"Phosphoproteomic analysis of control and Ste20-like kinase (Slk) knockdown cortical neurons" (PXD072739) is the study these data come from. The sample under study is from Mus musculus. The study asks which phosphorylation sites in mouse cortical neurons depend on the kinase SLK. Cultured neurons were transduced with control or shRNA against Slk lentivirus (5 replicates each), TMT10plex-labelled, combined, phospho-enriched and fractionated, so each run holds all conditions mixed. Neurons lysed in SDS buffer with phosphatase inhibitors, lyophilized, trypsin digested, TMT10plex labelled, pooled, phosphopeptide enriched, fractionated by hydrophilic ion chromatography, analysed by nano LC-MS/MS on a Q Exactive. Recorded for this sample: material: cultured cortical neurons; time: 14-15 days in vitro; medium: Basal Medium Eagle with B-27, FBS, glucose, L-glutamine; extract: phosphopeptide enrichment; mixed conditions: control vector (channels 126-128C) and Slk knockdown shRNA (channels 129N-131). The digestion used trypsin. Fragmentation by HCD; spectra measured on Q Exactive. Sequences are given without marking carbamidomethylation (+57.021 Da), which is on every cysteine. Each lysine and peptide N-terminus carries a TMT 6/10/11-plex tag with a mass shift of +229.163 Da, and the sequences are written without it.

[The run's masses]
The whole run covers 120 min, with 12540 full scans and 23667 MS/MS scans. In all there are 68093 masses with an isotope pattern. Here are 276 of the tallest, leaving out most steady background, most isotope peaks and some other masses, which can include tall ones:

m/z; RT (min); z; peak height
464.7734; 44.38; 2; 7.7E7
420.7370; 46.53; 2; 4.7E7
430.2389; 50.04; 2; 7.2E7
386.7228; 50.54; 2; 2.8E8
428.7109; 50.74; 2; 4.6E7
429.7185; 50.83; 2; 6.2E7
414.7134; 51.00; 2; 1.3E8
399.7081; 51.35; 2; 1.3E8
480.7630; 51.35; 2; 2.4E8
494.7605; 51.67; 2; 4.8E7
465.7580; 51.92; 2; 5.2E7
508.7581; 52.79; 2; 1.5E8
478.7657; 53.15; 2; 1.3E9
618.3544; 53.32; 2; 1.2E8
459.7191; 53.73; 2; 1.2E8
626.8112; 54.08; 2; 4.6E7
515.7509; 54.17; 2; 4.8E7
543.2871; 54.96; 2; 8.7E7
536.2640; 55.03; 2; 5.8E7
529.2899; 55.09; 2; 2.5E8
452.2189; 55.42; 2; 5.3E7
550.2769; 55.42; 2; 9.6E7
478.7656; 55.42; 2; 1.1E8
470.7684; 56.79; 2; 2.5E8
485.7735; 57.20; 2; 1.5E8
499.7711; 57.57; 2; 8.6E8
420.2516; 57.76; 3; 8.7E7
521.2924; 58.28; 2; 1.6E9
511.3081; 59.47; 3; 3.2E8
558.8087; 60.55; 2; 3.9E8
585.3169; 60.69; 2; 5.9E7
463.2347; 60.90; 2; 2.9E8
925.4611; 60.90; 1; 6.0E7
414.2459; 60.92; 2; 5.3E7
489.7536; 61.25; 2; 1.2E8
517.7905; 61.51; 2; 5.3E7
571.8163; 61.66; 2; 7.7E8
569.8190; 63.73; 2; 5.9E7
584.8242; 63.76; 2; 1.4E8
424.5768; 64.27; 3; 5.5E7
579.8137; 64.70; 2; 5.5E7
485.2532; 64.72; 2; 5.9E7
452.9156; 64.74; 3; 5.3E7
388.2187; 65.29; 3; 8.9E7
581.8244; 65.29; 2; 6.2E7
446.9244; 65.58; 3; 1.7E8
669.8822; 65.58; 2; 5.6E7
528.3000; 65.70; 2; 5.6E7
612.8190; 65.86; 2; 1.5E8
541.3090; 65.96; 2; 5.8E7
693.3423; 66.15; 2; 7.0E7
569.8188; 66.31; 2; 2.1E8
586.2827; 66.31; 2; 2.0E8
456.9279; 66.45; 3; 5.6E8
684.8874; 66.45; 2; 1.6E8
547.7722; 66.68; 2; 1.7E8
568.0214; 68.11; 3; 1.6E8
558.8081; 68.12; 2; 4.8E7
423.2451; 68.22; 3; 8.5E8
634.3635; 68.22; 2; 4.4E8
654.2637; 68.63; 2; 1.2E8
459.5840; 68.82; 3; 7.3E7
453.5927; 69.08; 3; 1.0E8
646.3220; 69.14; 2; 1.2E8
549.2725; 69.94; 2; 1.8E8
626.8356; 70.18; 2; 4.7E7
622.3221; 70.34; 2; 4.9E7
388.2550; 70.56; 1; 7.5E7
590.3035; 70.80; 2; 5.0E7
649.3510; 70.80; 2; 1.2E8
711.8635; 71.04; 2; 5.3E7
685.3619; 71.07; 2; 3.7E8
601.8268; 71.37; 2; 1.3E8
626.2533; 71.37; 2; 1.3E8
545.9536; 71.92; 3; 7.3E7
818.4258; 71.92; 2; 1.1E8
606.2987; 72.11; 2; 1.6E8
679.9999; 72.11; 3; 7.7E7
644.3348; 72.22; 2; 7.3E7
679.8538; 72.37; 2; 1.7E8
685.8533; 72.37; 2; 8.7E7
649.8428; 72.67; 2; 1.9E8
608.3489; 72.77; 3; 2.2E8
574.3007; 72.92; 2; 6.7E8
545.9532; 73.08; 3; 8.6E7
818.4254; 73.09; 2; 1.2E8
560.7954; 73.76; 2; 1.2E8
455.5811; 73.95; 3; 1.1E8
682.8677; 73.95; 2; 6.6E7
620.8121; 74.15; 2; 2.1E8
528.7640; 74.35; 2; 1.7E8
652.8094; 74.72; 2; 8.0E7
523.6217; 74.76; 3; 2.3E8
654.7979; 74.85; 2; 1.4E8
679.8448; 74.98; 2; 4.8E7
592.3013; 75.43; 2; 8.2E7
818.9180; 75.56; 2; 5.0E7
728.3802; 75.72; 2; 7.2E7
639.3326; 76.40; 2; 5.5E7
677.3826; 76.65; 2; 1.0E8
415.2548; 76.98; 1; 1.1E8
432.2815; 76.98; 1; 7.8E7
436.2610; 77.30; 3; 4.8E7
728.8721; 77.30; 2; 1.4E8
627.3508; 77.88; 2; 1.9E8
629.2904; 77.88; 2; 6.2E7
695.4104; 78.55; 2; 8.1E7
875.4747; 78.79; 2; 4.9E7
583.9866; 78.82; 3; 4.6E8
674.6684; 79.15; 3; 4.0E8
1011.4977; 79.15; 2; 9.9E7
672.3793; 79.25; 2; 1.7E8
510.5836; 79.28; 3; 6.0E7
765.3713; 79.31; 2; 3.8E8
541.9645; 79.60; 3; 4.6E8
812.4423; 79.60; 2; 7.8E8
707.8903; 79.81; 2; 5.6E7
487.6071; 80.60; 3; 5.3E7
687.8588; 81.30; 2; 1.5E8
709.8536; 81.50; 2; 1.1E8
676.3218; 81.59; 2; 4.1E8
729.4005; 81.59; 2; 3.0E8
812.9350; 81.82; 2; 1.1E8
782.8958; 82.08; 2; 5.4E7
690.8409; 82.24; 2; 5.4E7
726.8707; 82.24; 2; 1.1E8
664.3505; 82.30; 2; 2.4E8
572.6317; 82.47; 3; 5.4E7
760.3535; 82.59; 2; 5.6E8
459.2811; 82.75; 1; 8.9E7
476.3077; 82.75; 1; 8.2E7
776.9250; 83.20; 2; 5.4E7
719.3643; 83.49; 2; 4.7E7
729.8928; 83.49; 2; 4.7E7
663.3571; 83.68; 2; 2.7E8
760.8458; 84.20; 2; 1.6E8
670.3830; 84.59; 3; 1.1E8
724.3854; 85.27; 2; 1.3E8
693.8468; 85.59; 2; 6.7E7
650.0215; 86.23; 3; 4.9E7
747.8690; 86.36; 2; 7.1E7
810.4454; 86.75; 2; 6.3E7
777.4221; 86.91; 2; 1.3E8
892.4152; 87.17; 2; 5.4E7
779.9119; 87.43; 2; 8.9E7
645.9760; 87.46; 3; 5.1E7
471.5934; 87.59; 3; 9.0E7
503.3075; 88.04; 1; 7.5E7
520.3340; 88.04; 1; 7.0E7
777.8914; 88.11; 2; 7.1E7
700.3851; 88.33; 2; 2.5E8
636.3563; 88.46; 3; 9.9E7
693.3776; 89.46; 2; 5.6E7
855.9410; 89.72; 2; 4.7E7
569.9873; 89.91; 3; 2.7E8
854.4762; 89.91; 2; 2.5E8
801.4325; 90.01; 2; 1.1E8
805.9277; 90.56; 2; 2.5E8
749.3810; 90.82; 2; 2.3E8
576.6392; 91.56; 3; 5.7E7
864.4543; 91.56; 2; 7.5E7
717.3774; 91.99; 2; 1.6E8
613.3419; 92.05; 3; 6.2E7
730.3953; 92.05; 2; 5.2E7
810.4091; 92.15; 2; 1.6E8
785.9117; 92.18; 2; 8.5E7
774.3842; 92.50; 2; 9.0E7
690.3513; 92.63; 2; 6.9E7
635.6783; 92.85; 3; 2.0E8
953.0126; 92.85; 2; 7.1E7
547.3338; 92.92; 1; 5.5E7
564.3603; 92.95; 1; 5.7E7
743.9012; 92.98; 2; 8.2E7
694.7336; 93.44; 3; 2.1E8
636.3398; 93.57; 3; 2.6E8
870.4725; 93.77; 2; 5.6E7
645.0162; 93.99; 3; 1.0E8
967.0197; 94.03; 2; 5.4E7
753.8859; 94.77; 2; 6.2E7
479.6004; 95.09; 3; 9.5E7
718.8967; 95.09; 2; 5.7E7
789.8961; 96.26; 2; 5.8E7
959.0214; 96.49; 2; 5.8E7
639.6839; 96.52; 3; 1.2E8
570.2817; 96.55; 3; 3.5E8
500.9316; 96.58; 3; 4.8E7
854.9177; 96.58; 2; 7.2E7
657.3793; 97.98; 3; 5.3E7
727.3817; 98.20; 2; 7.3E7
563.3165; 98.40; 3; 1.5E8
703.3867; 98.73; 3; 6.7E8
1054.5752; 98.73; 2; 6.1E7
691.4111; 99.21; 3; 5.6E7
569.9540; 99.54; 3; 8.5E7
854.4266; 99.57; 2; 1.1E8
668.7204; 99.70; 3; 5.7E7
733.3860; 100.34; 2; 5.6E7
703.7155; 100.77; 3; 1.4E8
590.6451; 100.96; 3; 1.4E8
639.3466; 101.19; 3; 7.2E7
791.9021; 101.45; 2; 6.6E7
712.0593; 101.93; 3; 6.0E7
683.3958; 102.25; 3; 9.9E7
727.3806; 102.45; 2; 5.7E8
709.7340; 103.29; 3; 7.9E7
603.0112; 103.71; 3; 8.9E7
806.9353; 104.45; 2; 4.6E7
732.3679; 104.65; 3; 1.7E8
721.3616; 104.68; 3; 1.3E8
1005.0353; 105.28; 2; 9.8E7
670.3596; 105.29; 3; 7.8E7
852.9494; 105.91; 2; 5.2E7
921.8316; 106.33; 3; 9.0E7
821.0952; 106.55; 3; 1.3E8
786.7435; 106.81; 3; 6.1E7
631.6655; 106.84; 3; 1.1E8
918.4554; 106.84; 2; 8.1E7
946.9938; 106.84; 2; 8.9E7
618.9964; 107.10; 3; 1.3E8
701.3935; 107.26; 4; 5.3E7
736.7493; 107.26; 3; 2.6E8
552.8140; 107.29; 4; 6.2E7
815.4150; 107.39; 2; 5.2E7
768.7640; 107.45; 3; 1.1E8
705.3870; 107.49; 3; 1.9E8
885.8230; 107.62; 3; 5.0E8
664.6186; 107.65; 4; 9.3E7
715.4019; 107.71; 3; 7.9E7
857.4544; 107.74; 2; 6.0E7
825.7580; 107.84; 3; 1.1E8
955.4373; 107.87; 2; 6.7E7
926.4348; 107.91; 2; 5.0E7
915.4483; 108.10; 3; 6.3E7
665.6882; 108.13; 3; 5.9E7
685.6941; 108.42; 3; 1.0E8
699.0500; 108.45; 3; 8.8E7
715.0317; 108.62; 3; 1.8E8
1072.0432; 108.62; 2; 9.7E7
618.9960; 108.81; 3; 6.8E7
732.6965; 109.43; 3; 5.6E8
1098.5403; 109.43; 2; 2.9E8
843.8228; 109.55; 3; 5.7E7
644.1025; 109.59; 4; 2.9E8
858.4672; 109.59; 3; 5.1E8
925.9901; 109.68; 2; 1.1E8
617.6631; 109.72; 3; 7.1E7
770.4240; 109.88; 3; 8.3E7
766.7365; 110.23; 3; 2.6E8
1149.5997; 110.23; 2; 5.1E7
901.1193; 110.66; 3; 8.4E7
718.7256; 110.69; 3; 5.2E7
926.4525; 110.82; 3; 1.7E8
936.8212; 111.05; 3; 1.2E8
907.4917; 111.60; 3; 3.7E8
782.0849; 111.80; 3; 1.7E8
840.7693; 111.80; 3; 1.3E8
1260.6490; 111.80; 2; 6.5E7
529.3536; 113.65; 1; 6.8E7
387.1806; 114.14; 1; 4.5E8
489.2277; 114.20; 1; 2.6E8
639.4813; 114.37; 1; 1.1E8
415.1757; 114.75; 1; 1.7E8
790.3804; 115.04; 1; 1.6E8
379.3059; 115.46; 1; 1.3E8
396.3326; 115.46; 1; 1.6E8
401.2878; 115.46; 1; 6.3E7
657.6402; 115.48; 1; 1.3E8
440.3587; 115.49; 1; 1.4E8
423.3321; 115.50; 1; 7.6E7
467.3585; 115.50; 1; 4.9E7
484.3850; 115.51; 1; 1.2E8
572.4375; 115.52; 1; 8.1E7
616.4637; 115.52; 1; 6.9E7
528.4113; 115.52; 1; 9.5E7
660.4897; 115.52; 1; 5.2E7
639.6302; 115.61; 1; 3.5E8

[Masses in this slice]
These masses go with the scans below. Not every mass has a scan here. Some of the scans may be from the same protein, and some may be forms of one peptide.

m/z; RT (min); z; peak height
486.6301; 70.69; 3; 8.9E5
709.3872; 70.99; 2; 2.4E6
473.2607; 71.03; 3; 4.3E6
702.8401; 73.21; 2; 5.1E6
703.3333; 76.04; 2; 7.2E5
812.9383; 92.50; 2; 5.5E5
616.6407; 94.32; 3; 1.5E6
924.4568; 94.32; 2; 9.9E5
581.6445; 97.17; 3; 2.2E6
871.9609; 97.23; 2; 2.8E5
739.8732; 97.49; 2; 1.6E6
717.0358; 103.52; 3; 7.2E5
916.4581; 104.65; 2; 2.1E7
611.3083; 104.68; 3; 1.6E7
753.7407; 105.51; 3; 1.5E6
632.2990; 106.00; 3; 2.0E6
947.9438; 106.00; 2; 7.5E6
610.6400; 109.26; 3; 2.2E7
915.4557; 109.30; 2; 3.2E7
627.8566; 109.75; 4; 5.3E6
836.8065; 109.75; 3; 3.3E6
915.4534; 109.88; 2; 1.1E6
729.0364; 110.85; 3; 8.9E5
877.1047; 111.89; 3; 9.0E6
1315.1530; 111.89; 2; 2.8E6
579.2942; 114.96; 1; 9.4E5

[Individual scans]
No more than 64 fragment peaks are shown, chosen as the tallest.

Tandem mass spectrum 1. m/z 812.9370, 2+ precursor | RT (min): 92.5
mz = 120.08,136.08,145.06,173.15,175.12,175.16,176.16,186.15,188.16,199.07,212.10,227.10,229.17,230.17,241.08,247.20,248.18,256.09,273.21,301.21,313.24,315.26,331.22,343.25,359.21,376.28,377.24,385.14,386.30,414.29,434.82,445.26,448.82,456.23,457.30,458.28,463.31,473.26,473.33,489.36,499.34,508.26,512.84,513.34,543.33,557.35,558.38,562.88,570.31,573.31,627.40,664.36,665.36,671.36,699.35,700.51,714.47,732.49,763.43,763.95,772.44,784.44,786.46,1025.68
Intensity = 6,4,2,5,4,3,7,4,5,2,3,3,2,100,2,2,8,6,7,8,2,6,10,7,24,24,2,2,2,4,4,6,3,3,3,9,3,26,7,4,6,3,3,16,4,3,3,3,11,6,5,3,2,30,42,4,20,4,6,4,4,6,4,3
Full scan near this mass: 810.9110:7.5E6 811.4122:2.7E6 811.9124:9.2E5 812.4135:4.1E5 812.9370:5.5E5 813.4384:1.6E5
Interpretation: LDVTT[+79.9663]PESPK (0.60); or LDVT[+79.9663]TPESPK (0.30)
Protein: Protein spire homolog 1 (Spire1, D3YTL8)
Fragment matches for the leading candidate: 376.28 y1; 473.33 y2; 786.46 y5; 343.25 b1; 458.28 b2; 557.35 b3; 543.33 y3-17; 315.26 a1; 763.95 precursor-98^2+; 230.17 tag ion

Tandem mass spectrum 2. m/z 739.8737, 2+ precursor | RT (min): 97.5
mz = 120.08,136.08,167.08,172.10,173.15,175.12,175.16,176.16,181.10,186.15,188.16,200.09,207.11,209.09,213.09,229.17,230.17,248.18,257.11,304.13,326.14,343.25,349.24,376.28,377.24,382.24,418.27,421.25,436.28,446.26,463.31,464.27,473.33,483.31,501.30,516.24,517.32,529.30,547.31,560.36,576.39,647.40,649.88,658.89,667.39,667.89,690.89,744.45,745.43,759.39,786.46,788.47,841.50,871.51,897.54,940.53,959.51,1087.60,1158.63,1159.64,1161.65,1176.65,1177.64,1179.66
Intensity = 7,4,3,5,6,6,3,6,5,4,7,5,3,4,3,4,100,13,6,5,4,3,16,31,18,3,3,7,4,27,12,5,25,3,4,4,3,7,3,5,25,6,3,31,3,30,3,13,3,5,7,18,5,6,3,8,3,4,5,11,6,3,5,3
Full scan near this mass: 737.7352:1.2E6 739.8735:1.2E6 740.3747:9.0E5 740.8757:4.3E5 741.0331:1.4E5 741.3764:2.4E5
Interpretation: FS[+79.9663]M[+15.9949]PDLSK (0.99)
Protein: Prickle-like protein 2 (Prickle2, Q80Y24)
Fragment matches: 376.28 y1; 463.31 y2; 576.39 y3; 788.47 y5; 377.24 b1; 871.51 y6-64; 446.26 b2-98; 349.24 a1; 516.24 a2; 690.89 precursor-98^2+; 120.08 imm. F; 230.17 tag ion

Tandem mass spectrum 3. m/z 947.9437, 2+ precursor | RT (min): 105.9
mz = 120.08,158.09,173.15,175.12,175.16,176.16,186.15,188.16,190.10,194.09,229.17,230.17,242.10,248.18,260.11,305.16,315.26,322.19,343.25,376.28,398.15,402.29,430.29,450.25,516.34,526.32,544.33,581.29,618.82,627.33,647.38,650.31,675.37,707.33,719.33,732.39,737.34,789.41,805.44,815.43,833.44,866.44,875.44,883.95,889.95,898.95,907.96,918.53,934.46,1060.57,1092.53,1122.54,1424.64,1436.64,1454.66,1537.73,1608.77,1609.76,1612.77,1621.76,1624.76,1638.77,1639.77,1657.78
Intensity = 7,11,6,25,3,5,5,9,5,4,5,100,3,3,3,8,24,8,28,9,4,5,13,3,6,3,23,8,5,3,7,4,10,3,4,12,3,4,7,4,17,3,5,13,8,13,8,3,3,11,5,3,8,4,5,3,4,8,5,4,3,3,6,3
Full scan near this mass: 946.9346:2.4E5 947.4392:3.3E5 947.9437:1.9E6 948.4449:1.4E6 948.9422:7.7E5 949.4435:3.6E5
Interpretation: LSNMGTLNSS[+79.9663]MQFR (0.90); or LSNMGTLNS[+79.9663]SMQFR (0.10)
Protein: Prickle-like protein 2 (Prickle2, Q80Y24)
Fragment matches for the leading candidate: 175.12 y1; 322.19 y2; 450.25 y3; 581.29 y4; 343.25 b1; 430.29 b2; 544.33 b3; 675.37 b4; 732.39 b5; 833.44 b6; 1060.57 b8; 158.09 y1-17; 305.16 y2-17; 650.31 y5-98; 737.34 y6-98; 1122.54 y10-98; 1454.66 y13-98; 526.32 b3-18; 815.43 b6-18; 315.26 a1; 402.29 a2; 516.34 a3; 647.38 a4; 805.44 a6; 898.95 precursor-98^2+; 260.11 int. MQ; 120.08 imm. F; 230.17 tag ion

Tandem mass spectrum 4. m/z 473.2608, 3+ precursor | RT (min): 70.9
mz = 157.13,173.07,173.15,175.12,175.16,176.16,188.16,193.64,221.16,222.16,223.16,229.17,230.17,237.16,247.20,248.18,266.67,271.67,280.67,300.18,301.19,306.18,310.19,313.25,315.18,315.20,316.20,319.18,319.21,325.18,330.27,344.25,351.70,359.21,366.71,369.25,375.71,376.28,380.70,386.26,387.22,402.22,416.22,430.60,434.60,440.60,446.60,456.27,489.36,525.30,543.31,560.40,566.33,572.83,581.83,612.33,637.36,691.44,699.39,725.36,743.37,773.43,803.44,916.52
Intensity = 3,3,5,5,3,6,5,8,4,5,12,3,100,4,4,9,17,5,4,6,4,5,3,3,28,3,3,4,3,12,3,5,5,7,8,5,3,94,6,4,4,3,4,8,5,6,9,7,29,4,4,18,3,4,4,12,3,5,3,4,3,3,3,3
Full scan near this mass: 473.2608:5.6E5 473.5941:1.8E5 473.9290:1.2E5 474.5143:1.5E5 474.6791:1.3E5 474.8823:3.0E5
Interpretation: RSSS[+79.9663]MALK (0.60); or RSS[+79.9663]SMALK (0.35)
Protein: Prickle-like protein 2 (Prickle2, Q80Y24)
Fragment matches for the leading candidate: 376.28 y1; 489.36 y2; 560.40 y3; 691.44 y4; 193.64 b1^2+; 237.16 b2^2+; 280.67 b3^2+; 543.31 b3-17; 271.67 b3-18^2+; 315.18 b4-98^2+; 380.70 b5-98^2+; 416.22 b6-98^2+; 440.60 precursor-98^3+; 230.17 tag ion

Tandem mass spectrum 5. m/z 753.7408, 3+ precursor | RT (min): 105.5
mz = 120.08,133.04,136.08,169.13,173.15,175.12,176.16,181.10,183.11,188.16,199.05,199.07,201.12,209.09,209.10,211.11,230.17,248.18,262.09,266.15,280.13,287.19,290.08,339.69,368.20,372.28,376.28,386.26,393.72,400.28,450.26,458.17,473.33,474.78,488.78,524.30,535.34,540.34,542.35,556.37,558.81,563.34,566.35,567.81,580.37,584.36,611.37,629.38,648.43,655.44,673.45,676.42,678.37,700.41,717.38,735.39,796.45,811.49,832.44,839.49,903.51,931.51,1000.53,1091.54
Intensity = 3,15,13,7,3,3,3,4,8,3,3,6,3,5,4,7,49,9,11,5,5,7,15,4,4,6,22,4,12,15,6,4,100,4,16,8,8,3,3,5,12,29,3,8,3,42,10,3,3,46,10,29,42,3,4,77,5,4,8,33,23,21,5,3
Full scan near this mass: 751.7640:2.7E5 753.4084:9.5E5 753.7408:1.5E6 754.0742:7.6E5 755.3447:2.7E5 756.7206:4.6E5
Interpretation: YGLIYHASLVGQSS[+79.9663]PK as its M+1 isotope (0.80); or YGLIYHASLVGQS[+79.9663]SPK as its M+1 isotope (0.10); or YGLIYHAS[+79.9663]LVGQSSPK as its M+1 isotope (0.05)
Protein: Nucleolar protein 58 (Nop58, Q6DFW4)
Fragment matches for the leading candidate: 376.28 y1; 473.33 y2; 450.26 b2; 563.34 b3; 676.42 b4; 839.49 b5; 488.78 b6^2+; 524.30 b7^2+; 567.81 b8^2+; 542.35 y3-98; 629.38 y4-98; 558.81 b8-18^2+; 535.34 a3; 648.43 a4; 811.49 a5; 136.08 imm. Y; 230.17 tag ion

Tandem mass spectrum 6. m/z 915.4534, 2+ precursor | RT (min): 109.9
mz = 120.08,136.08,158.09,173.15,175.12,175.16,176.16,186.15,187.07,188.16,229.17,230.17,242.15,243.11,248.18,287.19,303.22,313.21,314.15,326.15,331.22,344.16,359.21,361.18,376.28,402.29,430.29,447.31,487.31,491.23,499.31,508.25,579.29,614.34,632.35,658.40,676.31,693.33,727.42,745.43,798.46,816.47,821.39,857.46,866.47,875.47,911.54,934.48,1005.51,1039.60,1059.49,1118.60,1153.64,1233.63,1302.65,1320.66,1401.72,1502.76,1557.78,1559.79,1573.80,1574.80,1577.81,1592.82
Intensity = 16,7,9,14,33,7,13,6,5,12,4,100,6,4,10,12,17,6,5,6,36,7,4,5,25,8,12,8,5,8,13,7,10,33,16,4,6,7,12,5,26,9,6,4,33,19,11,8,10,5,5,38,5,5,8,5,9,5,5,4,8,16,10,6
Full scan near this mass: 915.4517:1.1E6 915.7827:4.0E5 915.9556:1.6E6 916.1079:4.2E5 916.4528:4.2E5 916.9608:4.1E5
Interpretation: TVS[+79.9663]DLALQNAFGER (0.99)
Protein: Prickle-like protein 2 (Prickle2, Q80Y24)
Fragment matches: 175.12 y1; 361.18 y3; 508.25 y4; 579.29 y5; 693.33 y6; 821.39 y7; 934.48 y8; 1005.51 y9; 1118.60 y10; 1233.63 y11; 331.22 b1; 430.29 b2; 158.09 y1-17; 344.16 y3-17; 491.23 y4-17; 676.31 y6-17; 1302.65 y12-98; 1401.72 y13-98; 499.31 b3-98; 614.34 b4-98; 727.42 b5-98; 798.46 b6-98; 911.54 b7-98; 1039.60 b8-98; 1153.64 b9-98; 303.22 a1; 402.29 a2; 866.47 precursor-98^2+; 187.07 int. GE; 242.15 int. LQ; 243.11 int. QN; 314.15 int. QNA; 120.08 imm. F; 230.17 tag ion

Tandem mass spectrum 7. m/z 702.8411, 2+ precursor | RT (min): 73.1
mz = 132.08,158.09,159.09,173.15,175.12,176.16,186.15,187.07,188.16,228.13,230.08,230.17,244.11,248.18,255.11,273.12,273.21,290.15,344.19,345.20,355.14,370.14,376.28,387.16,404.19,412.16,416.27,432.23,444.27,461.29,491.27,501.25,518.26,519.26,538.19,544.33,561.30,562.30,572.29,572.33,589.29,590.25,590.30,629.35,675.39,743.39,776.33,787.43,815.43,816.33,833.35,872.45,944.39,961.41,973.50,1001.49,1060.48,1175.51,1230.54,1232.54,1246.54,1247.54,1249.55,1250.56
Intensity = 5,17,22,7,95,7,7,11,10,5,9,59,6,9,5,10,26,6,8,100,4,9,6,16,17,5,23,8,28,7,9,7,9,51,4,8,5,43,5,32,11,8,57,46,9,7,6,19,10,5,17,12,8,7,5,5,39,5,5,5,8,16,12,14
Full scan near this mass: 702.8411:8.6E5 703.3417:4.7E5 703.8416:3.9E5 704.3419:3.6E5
Interpretation: DVQGWGENDR (0.99)
Protein: Serine/threonine-protein phosphatase PP1-alpha catalytic subunit (Ppp1ca, P62137) (or a close relative)
Fragment matches: 175.12 y1; 290.15 y2; 404.19 y3; 590.25 y5; 776.33 y6; 833.35 y7; 961.41 y8; 1060.48 y9; 345.20 b1; 444.27 b2; 572.33 b3; 629.35 b4; 815.43 b5; 872.45 b6; 1001.49 b7; 158.09 y1-17; 273.12 y2-17; 387.16 y3-17; 816.33 y7-17; 944.39 y8-17; 416.27 a2; 544.33 a3; 787.43 a5; 973.50 a7; 187.07 int. GE; 228.13 int. VQ; 230.08 int. ND; 244.11 int. GW; 159.09 imm. W; 230.17 tag ion

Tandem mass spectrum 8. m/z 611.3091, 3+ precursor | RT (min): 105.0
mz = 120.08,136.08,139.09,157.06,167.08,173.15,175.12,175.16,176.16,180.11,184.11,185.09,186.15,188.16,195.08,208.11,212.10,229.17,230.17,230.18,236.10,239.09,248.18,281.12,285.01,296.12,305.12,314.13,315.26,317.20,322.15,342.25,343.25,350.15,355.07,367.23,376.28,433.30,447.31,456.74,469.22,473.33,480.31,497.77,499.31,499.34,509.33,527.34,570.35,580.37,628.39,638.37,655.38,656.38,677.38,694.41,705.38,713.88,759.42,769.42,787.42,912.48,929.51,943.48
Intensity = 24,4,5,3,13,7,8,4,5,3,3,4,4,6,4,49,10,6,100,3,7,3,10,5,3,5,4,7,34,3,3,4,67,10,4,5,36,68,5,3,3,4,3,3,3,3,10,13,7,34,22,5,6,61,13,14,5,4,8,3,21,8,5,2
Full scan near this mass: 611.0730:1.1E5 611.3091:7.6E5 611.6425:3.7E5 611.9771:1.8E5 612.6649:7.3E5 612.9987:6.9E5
Interpretation: IPSEMSS[+79.9663]PNFGK (0.75); or IPSEMS[+79.9663]SPNFGK (0.25)
Protein: Sodium-dependent neutral amino acid transporter B(0)AT2 (Slc6a15, Q8BG16)
Fragment matches for the leading candidate: 376.28 y1; 433.30 y2; 580.37 y3; 694.41 y4; 343.25 b1; 527.34 b3; 656.38 b4; 787.42 b5; 677.38 y4-17; 509.33 b3-18; 638.37 b4-18; 769.42 b5-18; 943.48 b7-98; 315.26 a1; 499.34 a3; 628.39 a4; 759.42 a5; 167.08 int. PS-18; 184.11 int. PN-28; 185.09 int. PS; 212.10 int. PN; 296.12 int. PSE-18; 314.13 int. PSE; 120.08 imm. F; 230.17 tag ion

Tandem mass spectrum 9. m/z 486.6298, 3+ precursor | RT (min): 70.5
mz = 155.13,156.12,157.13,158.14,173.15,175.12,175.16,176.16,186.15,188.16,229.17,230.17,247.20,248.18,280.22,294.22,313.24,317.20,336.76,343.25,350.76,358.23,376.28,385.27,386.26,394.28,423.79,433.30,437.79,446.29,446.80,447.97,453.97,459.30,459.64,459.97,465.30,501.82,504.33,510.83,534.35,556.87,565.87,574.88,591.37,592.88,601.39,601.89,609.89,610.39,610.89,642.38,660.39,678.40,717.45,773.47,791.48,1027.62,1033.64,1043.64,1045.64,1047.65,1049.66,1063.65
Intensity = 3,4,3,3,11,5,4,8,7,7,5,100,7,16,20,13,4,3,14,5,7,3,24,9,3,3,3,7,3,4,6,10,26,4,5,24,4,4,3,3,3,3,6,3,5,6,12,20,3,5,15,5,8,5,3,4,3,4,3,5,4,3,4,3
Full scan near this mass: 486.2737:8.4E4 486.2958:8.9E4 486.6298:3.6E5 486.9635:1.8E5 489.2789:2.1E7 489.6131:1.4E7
Interpretation: KIS[+79.9663]GTGK (0.98)
Protein: Nucleolar protein 58 (Nop58, Q6DFW4)
Fragment matches: 376.28 y1; 433.30 y2; 534.35 y3; 591.37 y4; 294.22 b1^2+; 350.76 b2^2+; 660.39 y5-98; 773.47 y6-98; 385.27 b3-98^2+; 453.97 precursor-98^3+; 230.17 tag ion

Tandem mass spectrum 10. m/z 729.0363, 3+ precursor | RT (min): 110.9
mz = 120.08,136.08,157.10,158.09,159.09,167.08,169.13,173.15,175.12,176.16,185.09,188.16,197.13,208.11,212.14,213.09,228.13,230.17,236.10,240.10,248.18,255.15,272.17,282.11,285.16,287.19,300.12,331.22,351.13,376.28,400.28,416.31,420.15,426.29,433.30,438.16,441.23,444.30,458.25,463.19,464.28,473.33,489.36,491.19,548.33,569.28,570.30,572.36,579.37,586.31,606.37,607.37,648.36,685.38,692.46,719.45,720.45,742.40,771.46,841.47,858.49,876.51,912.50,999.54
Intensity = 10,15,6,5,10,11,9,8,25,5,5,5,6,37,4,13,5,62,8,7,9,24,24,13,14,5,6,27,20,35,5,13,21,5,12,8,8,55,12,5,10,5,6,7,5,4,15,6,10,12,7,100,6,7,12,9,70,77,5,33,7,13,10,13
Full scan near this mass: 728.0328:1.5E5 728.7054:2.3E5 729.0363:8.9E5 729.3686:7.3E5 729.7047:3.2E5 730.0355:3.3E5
Interpretation: TIYLSS[+79.9663]PDSAVGVQWPR (0.80); or TIYLS[+79.9663]SPDSAVGVQWPR (0.15)
Protein: Inactive tyrosine-protein kinase PRAG1 (Prag1, Q571I4)
Fragment matches for the leading candidate: 175.12 y1; 272.17 y2; 458.25 y3; 586.31 y4; 685.38 y5; 742.40 y6; 841.47 y7; 912.50 y8; 999.54 y9; 331.22 b1; 444.30 b2; 607.37 b3; 720.45 b4; 158.09 y1-17; 255.15 y2-17; 441.23 y3-17; 569.28 y4-17; 426.29 b2-18; 876.51 b6-98; 416.31 a2; 579.37 a3; 692.46 a4; 157.10 int. VG; 185.09 int. PD-28; 213.09 int. PD; 228.13 int. VQ; 282.11 int. PDS-18; 285.16 int. GVQ; 300.12 int. PDS; 136.08 imm. Y; 159.09 imm. W; 230.17 tag ion

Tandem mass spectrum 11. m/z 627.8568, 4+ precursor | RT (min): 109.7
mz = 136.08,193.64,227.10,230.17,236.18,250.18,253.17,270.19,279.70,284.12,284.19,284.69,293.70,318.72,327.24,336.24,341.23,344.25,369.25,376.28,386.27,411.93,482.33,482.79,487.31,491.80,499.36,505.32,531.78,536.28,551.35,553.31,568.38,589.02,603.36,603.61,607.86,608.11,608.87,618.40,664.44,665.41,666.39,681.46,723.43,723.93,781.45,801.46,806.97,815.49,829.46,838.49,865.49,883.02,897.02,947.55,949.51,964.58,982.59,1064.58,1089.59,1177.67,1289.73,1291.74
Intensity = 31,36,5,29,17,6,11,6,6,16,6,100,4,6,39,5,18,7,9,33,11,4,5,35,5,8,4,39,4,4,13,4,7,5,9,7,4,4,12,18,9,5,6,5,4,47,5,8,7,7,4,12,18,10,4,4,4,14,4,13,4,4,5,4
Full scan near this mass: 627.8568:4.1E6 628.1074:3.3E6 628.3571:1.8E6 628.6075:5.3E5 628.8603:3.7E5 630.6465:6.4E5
Interpretation: RLS[+79.9663]LPADIRLPEGYLEK (0.99)
Protein: Cyclin-dependent kinase 16 (Cdk16, Q04735)
Fragment matches: 376.28 y1; 505.32 y2; 253.17 y2^2+; 618.40 y3; 838.49 y5; 1064.58 y7; 1177.67 y8; 723.93 y10^2+; 865.49 y13^2+; 386.27 b1; 193.64 b1^2+; 499.36 b2; 250.18 b2^2+; 531.78 b7^2+; 487.31 y2-18; 949.51 y6-18; 482.33 b2-17; 568.38 b3-98; 284.69 b3-98^2+; 681.46 b4-98; 341.23 b4-98^2+; 964.58 b7-98; 482.79 b7-98^2+; 815.49 b13-98^2+; 897.02 b14-98^2+; 603.36 precursor-98^4+; 227.10 int. PE; 270.19 int. IR; 284.12 int. PAD; 553.31 int. PADIR; 666.39 int. PADIRL; 136.08 imm. Y; 230.17 tag ion; 603.61 precursor-98^4+ isotope

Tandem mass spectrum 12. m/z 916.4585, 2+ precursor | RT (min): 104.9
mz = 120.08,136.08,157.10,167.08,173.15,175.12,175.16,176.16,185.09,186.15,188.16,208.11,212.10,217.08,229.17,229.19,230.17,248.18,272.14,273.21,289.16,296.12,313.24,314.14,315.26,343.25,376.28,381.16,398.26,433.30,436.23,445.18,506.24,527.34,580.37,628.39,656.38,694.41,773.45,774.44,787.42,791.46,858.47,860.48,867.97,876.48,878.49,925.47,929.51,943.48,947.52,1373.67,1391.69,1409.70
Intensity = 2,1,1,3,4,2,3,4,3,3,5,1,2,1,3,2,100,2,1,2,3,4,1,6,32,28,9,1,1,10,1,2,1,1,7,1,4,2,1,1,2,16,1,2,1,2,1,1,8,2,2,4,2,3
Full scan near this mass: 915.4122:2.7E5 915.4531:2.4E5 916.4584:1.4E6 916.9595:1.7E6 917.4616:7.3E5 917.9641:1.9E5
Interpretation: IPSEMS[+79.9663]SPNFGK (0.65); or IPSEMSS[+79.9663]PNFGK (0.30)
Protein: Sodium-dependent neutral amino acid transporter B(0)AT2 (Slc6a15, Q8BG16)
Fragment matches for the leading candidate: 376.28 y1; 433.30 y2; 580.37 y3; 694.41 y4; 791.46 y5; 878.49 y6; 343.25 b1; 527.34 b3; 656.38 b4; 787.42 b5; 774.44 y5-17; 860.48 y6-18; 947.52 y7-98; 1391.69 y11-98; 943.48 b7-98; 315.26 a1; 628.39 a4; 296.12 int. PSE-18; 314.14 int. PSE; 445.18 int. PSEM; 120.08 imm. F; 230.17 tag ion

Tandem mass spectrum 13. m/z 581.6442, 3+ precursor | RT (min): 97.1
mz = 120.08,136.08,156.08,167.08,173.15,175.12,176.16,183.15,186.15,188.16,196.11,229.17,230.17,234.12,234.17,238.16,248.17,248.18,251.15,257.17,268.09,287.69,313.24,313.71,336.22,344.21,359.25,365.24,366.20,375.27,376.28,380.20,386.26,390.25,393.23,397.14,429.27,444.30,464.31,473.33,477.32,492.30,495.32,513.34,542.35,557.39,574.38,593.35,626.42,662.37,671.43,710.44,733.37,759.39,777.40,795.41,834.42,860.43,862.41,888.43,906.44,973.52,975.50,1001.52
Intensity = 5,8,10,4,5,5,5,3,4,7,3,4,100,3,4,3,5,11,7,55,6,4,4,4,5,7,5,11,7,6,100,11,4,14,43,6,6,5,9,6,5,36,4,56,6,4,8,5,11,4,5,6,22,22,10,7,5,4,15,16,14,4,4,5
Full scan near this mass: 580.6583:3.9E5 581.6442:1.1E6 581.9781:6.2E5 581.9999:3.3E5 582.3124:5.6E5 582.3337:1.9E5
Interpretation: YVTS[+79.9663]DELLHK (0.98)
Protein: Prickle-like protein 2 (Prickle2, Q80Y24)
Fragment matches: 376.28 y1; 513.34 y2; 257.17 y2^2+; 626.42 y3; 313.71 y3^2+; 393.23 b1; 492.30 b2; 593.35 b3; 359.25 y1-17; 495.32 y2-18; 662.37 b4-98; 777.40 b5-98; 906.44 b6-98; 365.24 a1; 464.31 a2; 251.15 int. LH; 136.08 imm. Y; 230.17 tag ion

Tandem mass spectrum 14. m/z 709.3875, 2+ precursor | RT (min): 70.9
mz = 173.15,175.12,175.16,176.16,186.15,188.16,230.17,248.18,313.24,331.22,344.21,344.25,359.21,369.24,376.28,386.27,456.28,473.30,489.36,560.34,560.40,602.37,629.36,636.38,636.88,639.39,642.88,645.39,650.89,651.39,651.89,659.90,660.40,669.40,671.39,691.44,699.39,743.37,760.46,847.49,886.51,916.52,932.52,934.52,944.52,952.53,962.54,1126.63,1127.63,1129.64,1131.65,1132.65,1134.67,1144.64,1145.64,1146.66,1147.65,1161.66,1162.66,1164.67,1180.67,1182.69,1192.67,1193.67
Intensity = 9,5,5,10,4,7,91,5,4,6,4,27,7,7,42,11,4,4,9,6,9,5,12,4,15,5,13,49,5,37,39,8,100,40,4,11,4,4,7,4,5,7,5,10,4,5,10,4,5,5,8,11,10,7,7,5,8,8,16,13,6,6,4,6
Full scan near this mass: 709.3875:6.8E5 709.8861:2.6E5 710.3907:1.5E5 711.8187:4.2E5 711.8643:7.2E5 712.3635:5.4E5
Interpretation: RSSS[+79.9663]MALK (0.98)
Protein: Prickle-like protein 2 (Prickle2, Q80Y24)
Fragment matches: 376.28 y1; 489.36 y2; 560.40 y3; 691.44 y4; 386.27 b1; 473.30 b2; 560.34 b3; 760.46 y5-98; 847.49 y6-98; 934.52 y7-98; 456.28 b2-17; 629.36 b4-98; 944.52 b7-98; 660.40 precursor-98^2+; 230.17 tag ion

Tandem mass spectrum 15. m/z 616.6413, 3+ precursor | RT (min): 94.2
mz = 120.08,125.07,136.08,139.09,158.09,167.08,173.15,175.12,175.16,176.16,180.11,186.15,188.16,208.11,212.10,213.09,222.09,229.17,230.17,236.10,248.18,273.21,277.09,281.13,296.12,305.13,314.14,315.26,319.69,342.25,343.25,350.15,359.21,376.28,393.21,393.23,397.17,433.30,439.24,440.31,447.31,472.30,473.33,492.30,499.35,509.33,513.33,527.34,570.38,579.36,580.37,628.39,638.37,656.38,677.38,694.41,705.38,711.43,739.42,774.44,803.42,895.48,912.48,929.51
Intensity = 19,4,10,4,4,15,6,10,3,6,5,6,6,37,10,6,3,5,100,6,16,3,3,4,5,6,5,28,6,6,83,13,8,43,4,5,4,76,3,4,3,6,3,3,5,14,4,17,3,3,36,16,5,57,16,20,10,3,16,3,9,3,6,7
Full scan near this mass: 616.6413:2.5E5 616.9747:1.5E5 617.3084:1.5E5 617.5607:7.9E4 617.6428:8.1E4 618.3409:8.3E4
Interpretation: IPSEM[+15.9949]SS[+79.9663]PNFGK (0.75); or IPSEM[+15.9949]S[+79.9663]SPNFGK (0.25)
Protein: Sodium-dependent neutral amino acid transporter B(0)AT2 (Slc6a15, Q8BG16)
Fragment matches for the leading candidate: 376.28 y1; 433.30 y2; 580.37 y3; 694.41 y4; 343.25 b1; 440.31 b2; 527.34 b3; 656.38 b4; 803.42 b5; 677.38 y4-17; 774.44 y5-17; 509.33 b3-18; 638.37 b4-18; 739.42 b5-64; 315.26 a1; 499.35 a3; 628.39 a4; 212.10 int. PN; 277.09 int. EM[+15.9949]; 296.12 int. PSE-18; 314.14 int. PSE; 120.08 imm. F; 230.17 tag ion

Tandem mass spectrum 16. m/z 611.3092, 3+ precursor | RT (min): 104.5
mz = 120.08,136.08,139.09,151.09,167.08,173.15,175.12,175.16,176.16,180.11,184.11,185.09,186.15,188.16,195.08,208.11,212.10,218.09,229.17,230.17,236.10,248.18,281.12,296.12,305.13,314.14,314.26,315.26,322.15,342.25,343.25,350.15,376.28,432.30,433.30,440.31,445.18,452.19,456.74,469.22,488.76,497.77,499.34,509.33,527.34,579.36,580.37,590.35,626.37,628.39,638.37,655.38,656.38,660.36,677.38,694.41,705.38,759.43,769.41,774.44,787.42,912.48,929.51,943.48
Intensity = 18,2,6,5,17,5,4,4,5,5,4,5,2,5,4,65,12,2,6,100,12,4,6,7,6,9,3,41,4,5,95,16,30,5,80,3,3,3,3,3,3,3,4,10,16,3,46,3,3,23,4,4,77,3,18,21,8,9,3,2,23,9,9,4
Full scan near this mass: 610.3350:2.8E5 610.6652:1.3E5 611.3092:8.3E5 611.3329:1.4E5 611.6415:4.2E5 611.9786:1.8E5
Interpretation: IPSEMSS[+79.9663]PNFGK (0.70); or IPSEMS[+79.9663]SPNFGK (0.30)
Protein: Sodium-dependent neutral amino acid transporter B(0)AT2 (Slc6a15, Q8BG16)
Fragment matches for the leading candidate: 376.28 y1; 433.30 y2; 580.37 y3; 694.41 y4; 343.25 b1; 440.31 b2; 527.34 b3; 656.38 b4; 787.42 b5; 677.38 y4-17; 774.44 y5-17; 509.33 b3-18; 638.37 b4-18; 769.41 b5-18; 943.48 b7-98; 315.26 a1; 499.34 a3; 628.39 a4; 759.43 a5; 167.08 int. PS-18; 184.11 int. PN-28; 185.09 int. PS; 212.10 int. PN; 296.12 int. PSE-18; 314.14 int. PSE; 445.18 int. PSEM; 120.08 imm. F; 230.17 tag ion

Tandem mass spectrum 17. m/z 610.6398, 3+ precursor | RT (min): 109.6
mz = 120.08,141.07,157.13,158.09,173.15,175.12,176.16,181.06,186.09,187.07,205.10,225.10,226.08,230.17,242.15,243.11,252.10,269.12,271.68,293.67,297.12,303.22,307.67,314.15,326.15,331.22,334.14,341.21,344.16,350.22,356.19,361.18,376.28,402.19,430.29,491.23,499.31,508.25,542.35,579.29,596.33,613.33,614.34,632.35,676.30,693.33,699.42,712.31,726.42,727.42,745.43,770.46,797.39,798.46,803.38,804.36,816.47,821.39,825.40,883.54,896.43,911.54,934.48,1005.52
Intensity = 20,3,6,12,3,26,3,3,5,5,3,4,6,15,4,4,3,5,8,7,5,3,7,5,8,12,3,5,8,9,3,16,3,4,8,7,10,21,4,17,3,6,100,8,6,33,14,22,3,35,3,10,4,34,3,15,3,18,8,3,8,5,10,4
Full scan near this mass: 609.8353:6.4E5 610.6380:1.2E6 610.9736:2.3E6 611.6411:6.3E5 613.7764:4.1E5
The same neutral mass as scan 6, in a different charge state and at about the same time. Shared peaks include scan 6's y1, y3, y4, y5, y6, y7, y8 and y9.
Interpretation: TVS[+79.9663]DLALQNAFGER (0.99)
Protein: Prickle-like protein 2 (Prickle2, Q80Y24)
Fragment matches: 175.12 y1; 361.18 y3; 508.25 y4; 579.29 y5; 693.33 y6; 821.39 y7; 934.48 y8; 1005.52 y9; 331.22 b1; 430.29 b2; 712.31 b4; 825.40 b5; 896.43 b6; 158.09 y1-17; 344.16 y3-17; 491.23 y4-17; 676.30 y6-17; 803.38 y7-18; 804.36 y7-17; 402.19 y7-18^2+; 499.31 b3-98; 614.34 b4-98; 727.42 b5-98; 798.46 b6-98; 911.54 b7-98; 303.22 a1; 186.09 int. NA; 187.07 int. GE; 205.10 int. FG; 242.15 int. LQ; 243.11 int. QN; 314.15 int. QNA; 334.14 int. FGE; 356.19 int. LQN; 120.08 imm. F; 230.17 tag ion

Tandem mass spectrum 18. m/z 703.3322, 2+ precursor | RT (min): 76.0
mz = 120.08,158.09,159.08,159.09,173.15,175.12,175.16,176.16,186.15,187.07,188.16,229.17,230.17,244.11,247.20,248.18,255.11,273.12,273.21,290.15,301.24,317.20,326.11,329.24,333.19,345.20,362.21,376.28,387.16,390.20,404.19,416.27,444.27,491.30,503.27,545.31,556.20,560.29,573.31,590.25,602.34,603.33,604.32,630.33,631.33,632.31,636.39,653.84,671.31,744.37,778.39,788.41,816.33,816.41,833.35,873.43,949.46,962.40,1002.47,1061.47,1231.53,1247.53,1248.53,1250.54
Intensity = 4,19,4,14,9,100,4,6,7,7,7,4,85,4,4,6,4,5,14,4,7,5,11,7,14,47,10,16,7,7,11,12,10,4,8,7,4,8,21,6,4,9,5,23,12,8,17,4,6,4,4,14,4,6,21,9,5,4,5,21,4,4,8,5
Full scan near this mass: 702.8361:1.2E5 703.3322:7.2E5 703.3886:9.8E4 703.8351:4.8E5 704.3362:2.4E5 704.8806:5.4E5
Relative to scan 7, this peptide measures about 0.98 Da heavier. Shared peaks include scan 7's b1, b2, y1, y2, y3, y5 and y7. Moved by the same mass: scan 7's b3 to 573.31, b4 to 630.33, b5 to 816.41, b6 to 873.43, b7 to 1002.47.
Interpretation: DVQ[+0.9840]GWGENDR (0.99)
Protein: Serine/threonine-protein phosphatase PP1-alpha catalytic subunit (Ppp1ca, P62137) (or a close relative)
Fragment matches: 175.12 y1; 290.15 y2; 404.19 y3; 590.25 y5; 833.35 y7; 962.40 y8; 1061.47 y9; 345.20 b1; 444.27 b2; 573.31 b3; 630.33 b4; 816.41 b5; 873.43 b6; 1002.47 b7; 158.09 y1-17; 273.12 y2-17; 387.16 y3-17; 816.33 y7-17; 317.20 a1; 416.27 a2; 545.31 a3; 602.34 a4; 788.41 a5; 159.08 int. Q[+0.9840]G-28; 187.07 int. Q[+0.9840]G; 244.11 int. GW; 159.09 imm. W; 230.17 tag ion

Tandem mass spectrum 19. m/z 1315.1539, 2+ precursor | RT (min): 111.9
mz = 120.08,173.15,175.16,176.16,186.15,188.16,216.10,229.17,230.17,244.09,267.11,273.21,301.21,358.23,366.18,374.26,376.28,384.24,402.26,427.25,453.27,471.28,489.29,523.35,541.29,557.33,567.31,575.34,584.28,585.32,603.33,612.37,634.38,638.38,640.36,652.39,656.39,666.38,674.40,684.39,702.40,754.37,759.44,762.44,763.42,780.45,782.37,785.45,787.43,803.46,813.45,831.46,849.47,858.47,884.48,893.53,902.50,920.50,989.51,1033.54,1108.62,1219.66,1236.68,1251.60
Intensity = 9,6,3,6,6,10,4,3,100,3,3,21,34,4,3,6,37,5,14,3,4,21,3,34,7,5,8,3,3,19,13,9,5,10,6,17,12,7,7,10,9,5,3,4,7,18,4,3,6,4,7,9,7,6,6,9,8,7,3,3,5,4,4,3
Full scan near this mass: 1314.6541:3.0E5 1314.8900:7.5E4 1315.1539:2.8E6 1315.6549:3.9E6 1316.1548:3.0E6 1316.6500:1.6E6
Interpretation: ATS[+79.9663]NVFAMFDQSQIQEFK (0.85)
Protein: Myosin regulatory light chain 12B (Myl12b, Q3THE2) (or a close relative)
Fragment matches: 376.28 y1; 523.35 y2; 652.39 y3; 780.45 y4; 893.53 y5; 1108.62 y7; 1236.68 y8; 301.21 b1; 402.26 b2; 782.37 b5; 634.38 y3-18; 762.44 y4-18; 763.42 y4-17; 1219.66 y8-17; 384.24 b2-18; 471.28 b3-98; 585.32 b4-98; 684.39 b5-98; 831.46 b6-98; 902.50 b7-98; 1033.54 b8-98; 273.21 a1; 374.26 a2; 754.37 a5; 216.10 int. QS; 244.09 int. DQ; 120.08 imm. F; 230.17 tag ion

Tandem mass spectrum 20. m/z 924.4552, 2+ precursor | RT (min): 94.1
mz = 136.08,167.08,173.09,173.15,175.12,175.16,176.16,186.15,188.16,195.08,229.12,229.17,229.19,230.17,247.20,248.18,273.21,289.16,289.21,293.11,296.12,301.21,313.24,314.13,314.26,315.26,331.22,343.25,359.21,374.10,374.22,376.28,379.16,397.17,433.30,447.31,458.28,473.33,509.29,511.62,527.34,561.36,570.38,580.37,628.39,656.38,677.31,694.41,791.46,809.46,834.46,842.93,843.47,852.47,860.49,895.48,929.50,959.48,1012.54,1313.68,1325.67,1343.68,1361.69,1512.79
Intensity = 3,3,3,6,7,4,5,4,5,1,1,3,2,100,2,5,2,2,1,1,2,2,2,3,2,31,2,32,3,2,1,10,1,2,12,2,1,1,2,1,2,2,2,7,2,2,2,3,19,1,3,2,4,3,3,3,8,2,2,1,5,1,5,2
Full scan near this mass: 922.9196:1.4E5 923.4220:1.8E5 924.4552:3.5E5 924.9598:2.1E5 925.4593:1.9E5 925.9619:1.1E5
Interpretation: IPSEM[+15.9949]SS[+79.9663]PNFGK (0.90); or IPSEM[+15.9949]S[+79.9663]SPNFGK (0.05)
Protein: Sodium-dependent neutral amino acid transporter B(0)AT2 (Slc6a15, Q8BG16)
Fragment matches for the leading candidate: 376.28 y1; 433.30 y2; 580.37 y3; 694.41 y4; 791.46 y5; 343.25 b1; 527.34 b3; 656.38 b4; 860.49 y6-98; 959.48 b7-98; 315.26 a1; 628.39 a4; 296.12 int. PSE-18; 314.13 int. PSE; 230.17 tag ion

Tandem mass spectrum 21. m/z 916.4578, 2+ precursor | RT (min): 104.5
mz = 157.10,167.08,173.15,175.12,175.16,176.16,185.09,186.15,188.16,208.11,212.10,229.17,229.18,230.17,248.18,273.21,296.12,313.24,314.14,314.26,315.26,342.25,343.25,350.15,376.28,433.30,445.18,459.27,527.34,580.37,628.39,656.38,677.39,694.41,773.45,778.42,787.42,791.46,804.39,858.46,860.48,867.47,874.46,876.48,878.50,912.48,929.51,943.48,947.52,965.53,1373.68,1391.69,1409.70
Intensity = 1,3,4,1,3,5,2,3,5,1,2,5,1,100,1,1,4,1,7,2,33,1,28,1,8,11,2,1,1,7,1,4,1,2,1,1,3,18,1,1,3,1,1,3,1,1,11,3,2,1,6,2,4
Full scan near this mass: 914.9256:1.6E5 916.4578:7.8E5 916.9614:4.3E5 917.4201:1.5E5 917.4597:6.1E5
Against scan 20, the neutral mass is about 15.99 Da lighter. Recurring here: that scan's b1, b3, b4, y1, y2, y3, y4 and y5.
Interpretation: IPSEMSS[+79.9663]PNFGK (0.90); or IPSEMS[+79.9663]SPNFGK (0.05)
Protein: Sodium-dependent neutral amino acid transporter B(0)AT2 (Slc6a15, Q8BG16)
Fragment matches for the leading candidate: 376.28 y1; 433.30 y2; 580.37 y3; 694.41 y4; 791.46 y5; 343.25 b1; 527.34 b3; 656.38 b4; 787.42 b5; 874.46 b6; 677.39 y4-17; 860.48 y6-98; 947.52 y7-98; 1391.69 y11-98; 943.48 b7-98; 315.26 a1; 628.39 a4; 867.47 precursor-98^2+; 157.10 int. PS-28; 167.08 int. PS-18; 185.09 int. PS; 212.10 int. PN; 296.12 int. PSE-18; 314.14 int. PSE; 445.18 int. PSEM; 230.17 tag ion

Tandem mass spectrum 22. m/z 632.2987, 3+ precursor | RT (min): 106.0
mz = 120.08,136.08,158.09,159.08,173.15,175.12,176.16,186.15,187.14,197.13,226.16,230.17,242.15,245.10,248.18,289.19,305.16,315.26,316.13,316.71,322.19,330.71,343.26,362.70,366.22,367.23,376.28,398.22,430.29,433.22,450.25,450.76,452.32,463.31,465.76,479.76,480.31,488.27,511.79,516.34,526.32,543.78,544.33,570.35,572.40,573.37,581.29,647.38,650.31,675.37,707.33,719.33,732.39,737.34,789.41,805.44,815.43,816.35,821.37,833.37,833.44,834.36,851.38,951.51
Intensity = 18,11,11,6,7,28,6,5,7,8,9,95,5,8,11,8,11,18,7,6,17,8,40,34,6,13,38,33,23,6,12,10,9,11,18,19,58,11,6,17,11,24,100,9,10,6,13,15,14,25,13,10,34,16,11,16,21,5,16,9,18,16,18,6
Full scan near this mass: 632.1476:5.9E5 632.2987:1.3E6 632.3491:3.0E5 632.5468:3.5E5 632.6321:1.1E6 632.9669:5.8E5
Same neutral mass as scan 3, in a different charge state and at about the same time. Recurring here: that scan's b3, b4, b5, b6, y1, y2, y3 and y4.
Interpretation: LSNMGTLNSS[+79.9663]MQFR (0.90); or LSNMGTLNS[+79.9663]SMQFR (0.05)
Protein: Prickle-like protein 2 (Prickle2, Q80Y24)
Fragment matches for the leading candidate: 175.12 y1; 322.19 y2; 450.25 y3; 581.29 y4; 343.26 b1; 430.29 b2; 544.33 b3; 675.37 b4; 732.39 b5; 833.44 b6; 158.09 y1-17; 305.16 y2-17; 433.22 y3-17; 650.31 y5-98; 737.34 y6-98; 851.38 y7-98; 526.32 b3-18; 815.43 b6-18; 315.26 a1; 516.34 a3; 647.38 a4; 805.44 a6; 159.08 int. GT; 120.08 imm. F; 230.17 tag ion

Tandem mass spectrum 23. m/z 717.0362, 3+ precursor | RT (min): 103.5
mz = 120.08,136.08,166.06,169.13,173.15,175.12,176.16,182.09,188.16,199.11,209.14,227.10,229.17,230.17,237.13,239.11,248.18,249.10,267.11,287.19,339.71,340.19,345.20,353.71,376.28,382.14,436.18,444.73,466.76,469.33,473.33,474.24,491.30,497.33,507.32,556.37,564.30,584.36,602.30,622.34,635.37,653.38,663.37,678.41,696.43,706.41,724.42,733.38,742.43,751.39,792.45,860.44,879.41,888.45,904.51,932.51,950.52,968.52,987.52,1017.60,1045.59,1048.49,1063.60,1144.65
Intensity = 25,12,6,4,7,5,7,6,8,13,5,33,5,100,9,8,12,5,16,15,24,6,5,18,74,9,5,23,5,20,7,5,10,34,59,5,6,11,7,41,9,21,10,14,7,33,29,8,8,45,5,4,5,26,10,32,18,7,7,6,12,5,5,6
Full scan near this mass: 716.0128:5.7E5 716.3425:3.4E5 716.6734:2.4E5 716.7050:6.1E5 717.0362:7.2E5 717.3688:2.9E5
Interpretation: GPLSS[+79.9663]APEIVHEDMK as its M+1 isotope (0.95)
Protein: Cyclin-dependent kinase 16 (Cdk16, Q04735)
Fragment matches: 376.28 y1; 507.32 y2; 622.34 y3; 751.39 y4; 888.45 y5; 444.73 y5^2+; 987.52 y6; 287.19 b1; 497.33 b3; 584.36 b4; 1048.49 b8; 733.38 y4-18; 653.38 b5-98; 724.42 b6-98; 950.52 b8-98; 1063.60 b9-98; 469.33 a3; 556.37 a4; 199.11 int. PE-28; 209.14 int. VH-28; 227.10 int. PE; 237.13 int. VH; 239.11 int. HE-28; 249.10 int. HE-18; 267.11 int. HE; 340.19 int. PEI; 382.14 int. HED; 230.17 tag ion

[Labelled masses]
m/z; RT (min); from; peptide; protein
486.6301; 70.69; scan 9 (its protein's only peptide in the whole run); KIS[+79.9663]GTGK; Nop58 (rests on one peptide)
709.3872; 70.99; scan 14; RSSS[+79.9663]MALK; Prickle2
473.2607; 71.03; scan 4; RSSS[+79.9663]MALK (site uncertain); Prickle2
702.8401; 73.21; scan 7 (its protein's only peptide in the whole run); DVQGWGENDR; Ppp1ca (or a close relative) (rests on one peptide)
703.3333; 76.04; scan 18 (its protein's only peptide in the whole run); DVQ[+0.9840]GWGENDR; Ppp1ca (or a close relative) (rests on one peptide)
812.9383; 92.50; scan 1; LDVTT[+79.9663]PESPK (site uncertain); Spire1
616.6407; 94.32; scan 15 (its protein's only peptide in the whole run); IPSEM[+15.9949]SS[+79.9663]PNFGK (site uncertain); Slc6a15 (rests on one peptide)
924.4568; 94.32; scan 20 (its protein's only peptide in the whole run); IPSEM[+15.9949]SS[+79.9663]PNFGK (site uncertain); Slc6a15 (rests on one peptide)
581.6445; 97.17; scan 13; YVTS[+79.9663]DELLHK; Prickle2
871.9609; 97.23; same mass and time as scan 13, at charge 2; YVTS[+79.9663]DELLHK; Prickle2
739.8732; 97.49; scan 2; FS[+79.9663]M[+15.9949]PDLSK; Prickle2
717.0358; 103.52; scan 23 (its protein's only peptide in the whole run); GPLSS[+79.9663]APEIVHEDMK as its M+1 isotope; Cdk16 (rests on one peptide)
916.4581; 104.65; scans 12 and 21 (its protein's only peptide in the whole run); IPSEMSS[+79.9663]PNFGK (site uncertain); Slc6a15 (rests on one peptide)
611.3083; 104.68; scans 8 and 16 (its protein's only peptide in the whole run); IPSEMSS[+79.9663]PNFGK (site uncertain); Slc6a15 (rests on one peptide)
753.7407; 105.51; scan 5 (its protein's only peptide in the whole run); YGLIYHASLVGQSS[+79.9663]PK as its M+1 isotope (site uncertain); Nop58 (rests on one peptide)
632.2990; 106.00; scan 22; LSNMGTLNSS[+79.9663]MQFR (site uncertain); Prickle2
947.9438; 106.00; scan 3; LSNMGTLNSS[+79.9663]MQFR (site uncertain); Prickle2
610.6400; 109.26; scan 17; TVS[+79.9663]DLALQNAFGER; Prickle2
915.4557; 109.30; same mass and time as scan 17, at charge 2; TVS[+79.9663]DLALQNAFGER; Prickle2
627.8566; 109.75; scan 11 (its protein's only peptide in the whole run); RLS[+79.9663]LPADIRLPEGYLEK; Cdk16 (rests on one peptide)
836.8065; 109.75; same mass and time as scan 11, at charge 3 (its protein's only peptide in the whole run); RLS[+79.9663]LPADIRLPEGYLEK; Cdk16 (rests on one peptide)
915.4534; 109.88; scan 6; TVS[+79.9663]DLALQNAFGER; Prickle2
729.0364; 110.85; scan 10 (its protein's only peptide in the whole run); TIYLSS[+79.9663]PDSAVGVQWPR (site uncertain); Prag1 (rests on one peptide)
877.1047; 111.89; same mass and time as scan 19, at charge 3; ATS[+79.9663]NVFAMFDQSQIQEFK; Myl12b (or a close relative)
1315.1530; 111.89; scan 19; ATS[+79.9663]NVFAMFDQSQIQEFK; Myl12b (or a close relative)
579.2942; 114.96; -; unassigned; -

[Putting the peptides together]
- Scans 2, 3, 4, 6, 13, 14, 17 and 22: 5 peptides of Prickle-like protein 2 (Prickle2, Q80Y24). These scans cover residues 451-458, 571-578, 588-601, 752-765 and 804-813 of its 845 residues.
- Scans 5 and 9: 2 peptides of Nucleolar protein 58 (Nop58, Q6DFW4). These scans cover residues 338-353 and 405-411 of its 536 residues.
- Scans 11 and 23: 2 peptides of Cyclin-dependent kinase 16 (Cdk16, Q04735). These scans cover residues 61-75 and 117-133 of its 496 residues.